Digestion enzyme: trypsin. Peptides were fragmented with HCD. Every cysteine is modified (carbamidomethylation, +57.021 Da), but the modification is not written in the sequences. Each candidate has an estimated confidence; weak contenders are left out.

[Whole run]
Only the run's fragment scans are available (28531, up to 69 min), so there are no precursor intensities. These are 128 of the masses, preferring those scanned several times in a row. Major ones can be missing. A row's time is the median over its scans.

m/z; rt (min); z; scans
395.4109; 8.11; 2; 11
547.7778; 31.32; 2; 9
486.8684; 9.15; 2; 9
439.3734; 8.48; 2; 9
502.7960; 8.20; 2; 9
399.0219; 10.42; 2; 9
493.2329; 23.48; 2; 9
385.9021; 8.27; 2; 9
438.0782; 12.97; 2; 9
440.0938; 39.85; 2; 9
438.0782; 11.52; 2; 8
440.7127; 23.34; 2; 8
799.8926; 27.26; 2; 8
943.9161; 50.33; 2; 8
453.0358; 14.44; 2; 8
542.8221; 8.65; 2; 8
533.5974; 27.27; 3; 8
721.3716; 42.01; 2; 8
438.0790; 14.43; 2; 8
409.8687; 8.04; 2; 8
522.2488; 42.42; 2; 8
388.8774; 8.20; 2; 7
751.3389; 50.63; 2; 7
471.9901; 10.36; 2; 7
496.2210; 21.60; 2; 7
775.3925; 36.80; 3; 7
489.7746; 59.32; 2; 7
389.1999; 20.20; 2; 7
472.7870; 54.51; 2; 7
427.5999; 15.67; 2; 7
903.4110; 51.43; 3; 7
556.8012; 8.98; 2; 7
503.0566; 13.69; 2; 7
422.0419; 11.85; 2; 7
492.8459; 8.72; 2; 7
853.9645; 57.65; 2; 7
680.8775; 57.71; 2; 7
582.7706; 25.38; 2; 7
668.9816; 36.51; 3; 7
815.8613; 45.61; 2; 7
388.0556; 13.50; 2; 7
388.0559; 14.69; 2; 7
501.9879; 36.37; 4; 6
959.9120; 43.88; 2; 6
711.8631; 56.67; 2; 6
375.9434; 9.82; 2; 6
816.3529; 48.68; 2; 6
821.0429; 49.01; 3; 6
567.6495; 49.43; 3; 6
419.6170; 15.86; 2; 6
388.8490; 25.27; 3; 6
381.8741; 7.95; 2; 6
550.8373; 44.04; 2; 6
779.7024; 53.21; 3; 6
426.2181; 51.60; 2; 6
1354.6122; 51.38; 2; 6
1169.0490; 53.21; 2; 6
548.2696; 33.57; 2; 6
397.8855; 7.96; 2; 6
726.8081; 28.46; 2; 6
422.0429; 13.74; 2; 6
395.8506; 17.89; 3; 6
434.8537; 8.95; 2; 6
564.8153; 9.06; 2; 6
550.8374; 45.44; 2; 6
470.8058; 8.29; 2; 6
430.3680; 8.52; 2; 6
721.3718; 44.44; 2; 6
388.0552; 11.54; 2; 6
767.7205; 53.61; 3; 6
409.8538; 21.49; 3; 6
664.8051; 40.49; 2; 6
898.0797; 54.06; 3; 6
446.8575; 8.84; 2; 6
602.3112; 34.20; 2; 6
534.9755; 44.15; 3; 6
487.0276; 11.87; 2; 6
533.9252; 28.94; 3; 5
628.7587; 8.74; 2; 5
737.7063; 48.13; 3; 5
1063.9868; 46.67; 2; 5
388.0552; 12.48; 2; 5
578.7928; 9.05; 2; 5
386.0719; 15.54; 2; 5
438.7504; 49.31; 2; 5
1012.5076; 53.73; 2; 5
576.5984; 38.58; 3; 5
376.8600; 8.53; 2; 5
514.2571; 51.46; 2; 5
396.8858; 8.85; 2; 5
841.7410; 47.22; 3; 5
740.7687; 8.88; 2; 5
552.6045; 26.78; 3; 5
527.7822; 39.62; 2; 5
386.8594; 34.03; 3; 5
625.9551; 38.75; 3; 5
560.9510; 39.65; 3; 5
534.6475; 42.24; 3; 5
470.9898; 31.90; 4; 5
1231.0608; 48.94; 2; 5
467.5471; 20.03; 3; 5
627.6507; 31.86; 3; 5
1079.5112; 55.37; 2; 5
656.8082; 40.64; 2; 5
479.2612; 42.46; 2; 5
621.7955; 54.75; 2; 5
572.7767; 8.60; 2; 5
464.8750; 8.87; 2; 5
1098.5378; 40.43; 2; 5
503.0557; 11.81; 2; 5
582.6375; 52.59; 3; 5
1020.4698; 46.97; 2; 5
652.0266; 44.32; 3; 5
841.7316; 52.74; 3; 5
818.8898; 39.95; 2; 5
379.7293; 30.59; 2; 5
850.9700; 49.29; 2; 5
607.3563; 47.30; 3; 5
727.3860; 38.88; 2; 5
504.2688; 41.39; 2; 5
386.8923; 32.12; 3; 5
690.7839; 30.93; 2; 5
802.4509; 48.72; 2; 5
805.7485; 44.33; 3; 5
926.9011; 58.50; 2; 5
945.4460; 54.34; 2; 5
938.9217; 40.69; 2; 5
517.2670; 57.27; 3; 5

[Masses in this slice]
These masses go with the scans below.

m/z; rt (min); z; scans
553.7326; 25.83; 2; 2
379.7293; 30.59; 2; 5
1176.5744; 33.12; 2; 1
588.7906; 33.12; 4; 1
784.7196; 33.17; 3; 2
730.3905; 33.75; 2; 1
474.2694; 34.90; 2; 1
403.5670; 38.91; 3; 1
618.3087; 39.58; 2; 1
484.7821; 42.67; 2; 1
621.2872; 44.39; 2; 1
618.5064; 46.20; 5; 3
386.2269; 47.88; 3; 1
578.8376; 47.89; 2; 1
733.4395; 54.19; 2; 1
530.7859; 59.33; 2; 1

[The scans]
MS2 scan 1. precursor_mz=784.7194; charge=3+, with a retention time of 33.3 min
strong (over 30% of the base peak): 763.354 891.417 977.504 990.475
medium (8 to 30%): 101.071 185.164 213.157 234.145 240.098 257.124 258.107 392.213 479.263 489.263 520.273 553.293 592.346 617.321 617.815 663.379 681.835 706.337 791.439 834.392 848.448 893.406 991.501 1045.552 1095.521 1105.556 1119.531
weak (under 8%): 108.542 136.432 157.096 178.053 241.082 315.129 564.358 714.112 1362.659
Ions assigned: {"imm. Q": 101.071, "int(VG)": 157.096, "a2": 185.164, "b2": 213.157, "y2": 234.145, "int(EQ-H2O)": 240.098, "int(QQ)": 257.124, "int(EQ)": 258.107, "int(QGE)": 315.129, "y4": 392.213, "b4": 479.263, "b9^2": 489.263, "y6": 520.273, "b10^2": 553.293, "b5": 592.346, "b11^2": 617.321, "b6": 663.379, "b12^2": 681.835, "y8": 706.337, "y9": 763.354, "b7": 791.439, "y10": 834.392, "b8": 848.448, "y11": 891.417, "b9": 977.504, "y12": 990.475, "b10": 1105.556, "y13": 1119.531, "b12": 1362.659}
Potential peptides: {"IVEHLAQGEQQEVGAGGEGASASK": "confident, 99%"}

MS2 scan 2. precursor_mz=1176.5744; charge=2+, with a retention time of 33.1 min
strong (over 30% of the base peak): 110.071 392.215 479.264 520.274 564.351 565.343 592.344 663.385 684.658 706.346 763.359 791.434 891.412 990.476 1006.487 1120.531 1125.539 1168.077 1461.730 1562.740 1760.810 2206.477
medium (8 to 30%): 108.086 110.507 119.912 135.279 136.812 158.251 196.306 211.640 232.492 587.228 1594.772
Same neutral mass as scan 1, at another charge and at about the same time. Recurring here: scan 1's b6, b7, y4, y6, y8, y9, y11 and y12.
Ions assigned: {"imm. H": 110.071, "y4": 392.215, "b4": 479.264, "y6": 520.274, "a5": 564.351, "b5": 592.344, "b6": 663.385, "y8": 706.346, "y9": 763.359, "b7": 791.434, "y11": 891.412, "y12": 990.476, "precursor-NH3^2": 1168.077, "b13": 1461.730, "y19": 1760.810}
Potential peptides: {"IVEHLAQGEQQEVGAGGEGASASK": "probable, 90%"}

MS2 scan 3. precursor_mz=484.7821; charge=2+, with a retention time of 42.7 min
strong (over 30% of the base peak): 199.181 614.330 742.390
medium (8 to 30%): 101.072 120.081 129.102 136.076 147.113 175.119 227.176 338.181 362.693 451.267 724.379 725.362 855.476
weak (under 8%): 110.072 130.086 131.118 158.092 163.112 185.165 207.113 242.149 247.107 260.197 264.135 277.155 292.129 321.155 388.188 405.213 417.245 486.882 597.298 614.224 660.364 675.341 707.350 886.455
Ions assigned: {"imm. Q": 101.072, "imm. Y": 136.076, "y1-NH3": 158.092, "y1": 175.119, "a2": 199.181, "b2": 227.176, "int(IQ)": 242.149, "int(QY-CO)": 264.135, "int(YL)": 277.155, "int(QY)": 292.129, "y2-NH3": 321.155, "y2": 338.181, "int(IQY)": 405.213, "y3": 451.267, "y4": 614.330, "y5-NH3": 725.362, "y5": 742.390, "y6": 855.476}
Potential peptides: {"IIQYLYR": "confident, 99%"}

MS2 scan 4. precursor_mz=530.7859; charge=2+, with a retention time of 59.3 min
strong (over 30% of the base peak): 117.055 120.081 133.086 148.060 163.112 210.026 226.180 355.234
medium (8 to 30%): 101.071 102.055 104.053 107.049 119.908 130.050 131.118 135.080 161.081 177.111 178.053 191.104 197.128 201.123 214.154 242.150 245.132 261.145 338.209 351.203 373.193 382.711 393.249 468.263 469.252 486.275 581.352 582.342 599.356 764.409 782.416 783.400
Ions assigned: {"a1": 101.071, "imm. E": 102.055, "imm. M": 104.053, "y1-H2O": 130.050, "y1": 148.060, "a2": 214.154, "b2": 242.150, "y2": 261.145, "b3-NH3": 338.209, "b3": 355.234, "b4-H2O": 468.263, "b4-NH3": 469.252, "b4": 486.275, "b5-H2O": 581.352, "b5": 599.356, "b7-H2O": 782.416, "b7-NH3": 783.400}
Potential peptides: {"QLLMLNSLE": "probable, 90%"}

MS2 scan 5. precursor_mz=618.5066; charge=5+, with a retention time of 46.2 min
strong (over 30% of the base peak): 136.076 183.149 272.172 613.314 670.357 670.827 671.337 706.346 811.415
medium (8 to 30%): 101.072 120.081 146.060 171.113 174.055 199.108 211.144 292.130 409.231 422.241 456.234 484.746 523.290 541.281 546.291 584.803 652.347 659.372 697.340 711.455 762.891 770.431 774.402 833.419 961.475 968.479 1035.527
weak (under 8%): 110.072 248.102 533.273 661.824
Ions assigned: no ion series assigned
Potential peptides: unidentified
A peptide near this m/z would explain some peaks: TPPAGVFYQGWSATPIANGSLGHDIHHPR (5+, m/z 617.51): b2 199.108, y2 272.172, y3 409.231, b6 523.290, y4 546.291, y5 659.372, b7 670.357, y6 774.402, b8 833.419, b9 961.475, y8 968.479

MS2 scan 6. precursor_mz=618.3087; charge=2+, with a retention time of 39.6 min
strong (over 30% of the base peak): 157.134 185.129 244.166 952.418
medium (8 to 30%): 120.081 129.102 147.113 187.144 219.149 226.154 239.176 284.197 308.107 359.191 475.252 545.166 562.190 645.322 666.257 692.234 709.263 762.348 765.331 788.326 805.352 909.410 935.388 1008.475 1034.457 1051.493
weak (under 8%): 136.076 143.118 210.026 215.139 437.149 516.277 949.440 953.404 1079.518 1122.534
Ions assigned: {"imm. F": 120.081, "y1-H2O": 129.102, "y1": 147.113, "a2": 157.134, "b2": 185.129, "y2-H2O": 226.154, "y2": 244.166, "b3": 284.197, "int(FC)": 308.107, "y3": 359.191, "int(FCE)": 437.149, "y4": 516.277, "int(CER[Deamidated]D)": 562.190, "y5": 645.322, "y6-NH3": 788.326, "y6": 805.352, "y7-NH3": 935.388, "y7": 952.418, "y8-NH3": 1034.457, "y8": 1051.493, "y9": 1122.534}
Potential peptides: {"IAVFCER[Deamidated]DPK": "probable, 90%"}

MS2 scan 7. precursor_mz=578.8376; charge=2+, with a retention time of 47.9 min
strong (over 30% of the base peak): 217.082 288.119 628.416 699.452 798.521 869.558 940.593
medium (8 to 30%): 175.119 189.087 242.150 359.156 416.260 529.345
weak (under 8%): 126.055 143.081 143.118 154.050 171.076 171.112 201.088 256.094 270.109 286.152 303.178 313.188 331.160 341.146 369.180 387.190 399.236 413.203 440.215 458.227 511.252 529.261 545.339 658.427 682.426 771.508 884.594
Ions assigned: {"int(AA)": 143.081, "int(AV-CO)": 143.118, "int(AV)": 171.112, "y1": 175.119, "a2": 189.087, "int(EA)": 201.088, "b2": 217.082, "int(LQ)": 242.150, "b3-H2O": 270.109, "y2-NH3": 286.152, "b3": 288.119, "y2": 303.178, "int(AAVA)": 313.188, "a4": 331.160, "b4-H2O": 341.146, "b4": 359.156, "y3-NH3": 399.236, "y3": 416.260, "b5-H2O": 440.215, "b5": 458.227, "b6-H2O": 511.252, "b6": 529.261, "y4": 529.345, "y5": 628.416, "y6-NH3": 682.426, "y6": 699.452, "y7": 798.521, "y8": 869.558, "y9": 940.593}
Potential peptides: {"SEAAVAVLLQR": "confident, 99%"}

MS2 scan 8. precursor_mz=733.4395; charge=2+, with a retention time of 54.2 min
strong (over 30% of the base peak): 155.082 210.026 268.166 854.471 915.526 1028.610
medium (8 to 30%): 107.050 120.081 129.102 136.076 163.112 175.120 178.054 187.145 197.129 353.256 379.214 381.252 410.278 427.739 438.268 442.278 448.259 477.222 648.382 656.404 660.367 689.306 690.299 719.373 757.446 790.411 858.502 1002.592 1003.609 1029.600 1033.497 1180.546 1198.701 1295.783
Ions assigned: {"int(PG)": 155.082, "y1": 175.120, "b3": 268.166, "int(IPGL)": 381.252, "a5": 410.278, "b5": 438.268, "y4": 442.278, "y13^2": 648.382, "y6": 656.404, "y7": 757.446, "y8": 858.502, "y9": 915.526, "y10": 1028.610, "y12": 1198.701, "y13": 1295.783}
Potential peptides: {"GIPGLIGTTTLPAVR": "confident, 99%"}
Likely co-fragmented peptide: ITAFNEAAEAMLGK (2+, m/z 733.37): y4 448.259, y7 719.373, y8 790.411, y10 1033.497

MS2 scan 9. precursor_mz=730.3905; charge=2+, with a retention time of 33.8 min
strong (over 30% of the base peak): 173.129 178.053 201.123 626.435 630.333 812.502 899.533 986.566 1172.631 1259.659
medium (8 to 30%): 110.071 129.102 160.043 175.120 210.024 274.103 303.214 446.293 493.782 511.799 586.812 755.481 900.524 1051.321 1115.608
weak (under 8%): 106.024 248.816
Ions assigned: {"a2": 173.129, "y1": 175.120, "b2": 201.123, "int(SGE)": 274.103, "y2": 303.214, "y9^2": 493.782, "y11^2": 586.812, "y5": 626.435, "y12^2": 630.333, "y6": 755.481, "y7": 812.502, "y8": 899.533, "y9": 986.566, "y10": 1115.608, "y11": 1172.631, "y12": 1259.659}
Potential peptides: {"SLSGESSGEPLIKR": "confident, 99%"}

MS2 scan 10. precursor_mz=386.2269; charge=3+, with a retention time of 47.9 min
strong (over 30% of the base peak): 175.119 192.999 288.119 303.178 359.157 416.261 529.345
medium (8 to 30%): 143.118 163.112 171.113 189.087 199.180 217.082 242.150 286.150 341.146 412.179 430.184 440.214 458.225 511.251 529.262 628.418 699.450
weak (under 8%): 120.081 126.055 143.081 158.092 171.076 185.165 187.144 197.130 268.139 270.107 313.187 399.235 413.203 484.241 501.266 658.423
The same neutral mass as scan 7, in a different charge state and at about the same time. The peaks in common include scan 7's b5, b6, y1, y2, y3, y4, y5 and y6.
Ions assigned: {"int(AA)": 143.081, "int(AV-CO)": 143.118, "y1-NH3": 158.092, "int(AV)": 171.113, "y1": 175.119, "a2": 189.087, "b2": 217.082, "int(LQ)": 242.150, "b3-H2O": 270.107, "y2-NH3": 286.150, "b3": 288.119, "y2": 303.178, "int(AAVA)": 313.187, "b4-H2O": 341.146, "b4": 359.157, "y3-NH3": 399.235, "y3": 416.261, "b5-H2O": 440.214, "b5": 458.225, "a6": 501.266, "b6-H2O": 511.251, "b6": 529.262, "y4": 529.345, "y5": 628.418, "y6": 699.450}
Potential peptides: {"SEAAVAVLLQR": "confident, 99%"}

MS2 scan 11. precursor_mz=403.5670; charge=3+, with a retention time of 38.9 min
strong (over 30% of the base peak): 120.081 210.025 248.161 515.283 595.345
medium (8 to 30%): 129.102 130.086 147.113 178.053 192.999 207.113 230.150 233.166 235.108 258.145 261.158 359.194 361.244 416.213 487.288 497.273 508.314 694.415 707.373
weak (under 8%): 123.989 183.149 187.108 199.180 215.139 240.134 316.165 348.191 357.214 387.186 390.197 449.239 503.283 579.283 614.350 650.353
Ions assigned: {"imm. F": 120.081, "y1-H2O": 129.102, "y1-NH3": 130.086, "y1": 147.113, "int(VS)": 187.108, "int(SF-CO)": 207.113, "int(IT)": 215.139, "a2": 230.150, "int(FI-CO)": 233.166, "int(SF)": 235.108, "b2-H2O": 240.134, "y2": 248.161, "b2": 258.145, "int(FI)": 261.158, "int(SFI)": 348.191, "int(TGVV)": 357.214, "b3": 359.194, "y3": 361.244, "int(ETGV)": 387.186, "b4": 416.213, "int(SFIT)": 449.239, "a5": 487.288, "b5-H2O": 497.273, "y4": 508.314, "b5": 515.283, "y5": 595.345, "b6": 614.350, "y6": 694.415}
Potential peptides: {"KETGVVSFITK": "confident, 99%"}

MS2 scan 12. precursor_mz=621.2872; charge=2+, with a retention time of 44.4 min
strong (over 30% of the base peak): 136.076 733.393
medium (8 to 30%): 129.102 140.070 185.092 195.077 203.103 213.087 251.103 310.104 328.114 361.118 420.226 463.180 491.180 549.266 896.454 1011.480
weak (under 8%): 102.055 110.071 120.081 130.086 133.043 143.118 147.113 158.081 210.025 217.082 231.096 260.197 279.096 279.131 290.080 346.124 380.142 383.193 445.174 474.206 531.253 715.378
Ions assigned: {"a1": 102.055, "y1-H2O": 129.102, "y1-NH3": 130.086, "imm. C(cam)": 133.043, "imm. Y": 136.076, "y1": 147.113, "a2": 203.103, "b2-H2O": 213.087, "int(TD)": 217.082, "b2": 231.096, "int(DY-CO)": 251.103, "y2": 260.197, "int(DY)": 279.096, "int(EC)": 290.080, "b3-H2O": 328.114, "b3": 346.124, "int(AEC)": 361.118, "int(TDY)": 380.142, "y3": 420.226, "b4-H2O": 491.180, "y4-H2O": 531.253, "y4": 549.266, "y6-H2O": 715.378, "y6": 733.393, "y7": 896.454, "y8": 1011.480}
Potential peptides: {"ETDYLAECLK": "confident, 99%"}

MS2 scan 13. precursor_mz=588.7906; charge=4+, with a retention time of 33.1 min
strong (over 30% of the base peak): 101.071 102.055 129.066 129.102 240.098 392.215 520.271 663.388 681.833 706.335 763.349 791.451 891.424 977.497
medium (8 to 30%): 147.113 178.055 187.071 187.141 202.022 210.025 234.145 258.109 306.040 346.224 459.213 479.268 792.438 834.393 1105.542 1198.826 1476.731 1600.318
The same neutral mass as scan 2, at another charge and at about the same time. Shared peaks include scan 2's b4, b6, b7, y4, y6, y8, y9 and y11.
Ions assigned: {"imm. Q": 101.071, "imm. E": 102.055, "int(GA)": 129.066, "y1-H2O": 129.102, "y1": 147.113, "int(GE)": 187.071, "y2": 234.145, "int(EQ-H2O)": 240.098, "int(EQ)": 258.109, "y4": 392.215, "b4": 479.268, "y6": 520.271, "b6": 663.388, "b12^2": 681.833, "y8": 706.335, "y9": 763.349, "b7": 791.451, "y10": 834.393, "y11": 891.424, "b9": 977.497, "b10": 1105.542}
Potential peptides: {"IVEHLAQGEQQEVGAGGEGASASK": "confident, 99%"}

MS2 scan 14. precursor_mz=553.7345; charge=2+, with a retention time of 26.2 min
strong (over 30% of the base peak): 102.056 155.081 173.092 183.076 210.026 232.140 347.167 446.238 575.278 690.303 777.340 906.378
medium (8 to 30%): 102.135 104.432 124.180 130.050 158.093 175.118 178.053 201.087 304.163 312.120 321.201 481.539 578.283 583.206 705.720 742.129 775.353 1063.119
Ions assigned: {"a1": 102.056, "y1-NH3": 158.093, "a2": 173.092, "y1": 175.118, "b2-H2O": 183.076, "b2": 201.087, "y2": 232.140, "b3-H2O": 312.120, "y3": 347.167, "y4": 446.238, "y5": 575.278, "y6": 690.303, "y7": 777.340, "y8": 906.378}
Potential peptides: {"EAESDEVDGR": "confident, 99%"}

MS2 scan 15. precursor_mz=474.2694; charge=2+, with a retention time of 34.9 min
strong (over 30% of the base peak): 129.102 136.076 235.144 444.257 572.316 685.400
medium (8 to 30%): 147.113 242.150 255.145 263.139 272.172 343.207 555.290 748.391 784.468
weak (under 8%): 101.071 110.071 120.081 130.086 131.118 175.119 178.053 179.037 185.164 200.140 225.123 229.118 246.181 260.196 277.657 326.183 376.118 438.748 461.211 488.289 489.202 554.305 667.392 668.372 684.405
Ions assigned: {"imm. Q": 101.071, "imm. Y": 136.076, "y1": 175.119, "a2": 235.144, "int(LQ)": 242.150, "y2-NH3": 255.145, "b2": 263.139, "y2": 272.172, "y5-H2O^2": 277.657, "y3-NH3": 326.183, "y3": 343.207, "y4": 444.257, "y5-H2O": 554.305, "y5-NH3": 555.290, "y5": 572.316, "y6-H2O": 667.392, "y6-NH3": 668.372, "y6": 685.400, "y7": 784.468}
Potential peptides: {"YVLQTAPR": "confident, 99%"}

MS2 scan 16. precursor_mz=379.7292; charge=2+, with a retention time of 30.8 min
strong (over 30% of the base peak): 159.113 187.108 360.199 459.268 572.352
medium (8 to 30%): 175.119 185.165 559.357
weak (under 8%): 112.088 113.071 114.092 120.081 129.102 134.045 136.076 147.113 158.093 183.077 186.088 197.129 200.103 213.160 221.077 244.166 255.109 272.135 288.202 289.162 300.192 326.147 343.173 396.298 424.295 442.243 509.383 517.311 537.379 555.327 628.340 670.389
Ions assigned: {"imm. R-NH3": 112.088, "y1-NH3": 158.093, "a2": 159.113, "y1": 175.119, "int(VL-CO)": 185.165, "int(AN)": 186.088, "b2": 187.108, "int(VL)": 213.160, "y2-NH3": 272.135, "y2": 289.162, "b3": 300.192, "y3-NH3": 343.173, "y3": 360.199, "y4-NH3": 442.243, "y4": 459.268, "y5-NH3": 555.327, "y5": 572.352}
Potential peptides: {"SVLVANR": "probable, 95%"}

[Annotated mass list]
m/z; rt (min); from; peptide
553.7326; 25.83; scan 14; EAESDEVDGR
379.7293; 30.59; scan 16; SVLVANR
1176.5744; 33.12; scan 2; IVEHLAQGEQQEVGAGGEGASASK
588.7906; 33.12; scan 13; IVEHLAQGEQQEVGAGGEGASASK
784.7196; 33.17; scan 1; IVEHLAQGEQQEVGAGGEGASASK
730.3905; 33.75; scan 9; SLSGESSGEPLIKR
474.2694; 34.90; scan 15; YVLQTAPR
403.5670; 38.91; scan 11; KETGVVSFITK
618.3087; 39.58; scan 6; IAVFCER[Deamidated]DPK
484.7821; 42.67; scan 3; IIQYLYR
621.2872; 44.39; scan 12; ETDYLAECLK
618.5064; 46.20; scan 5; no label
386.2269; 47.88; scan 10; SEAAVAVLLQR
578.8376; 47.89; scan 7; SEAAVAVLLQR
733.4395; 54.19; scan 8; GIPGLIGTTTLPAVR
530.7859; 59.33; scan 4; QLLMLNSLE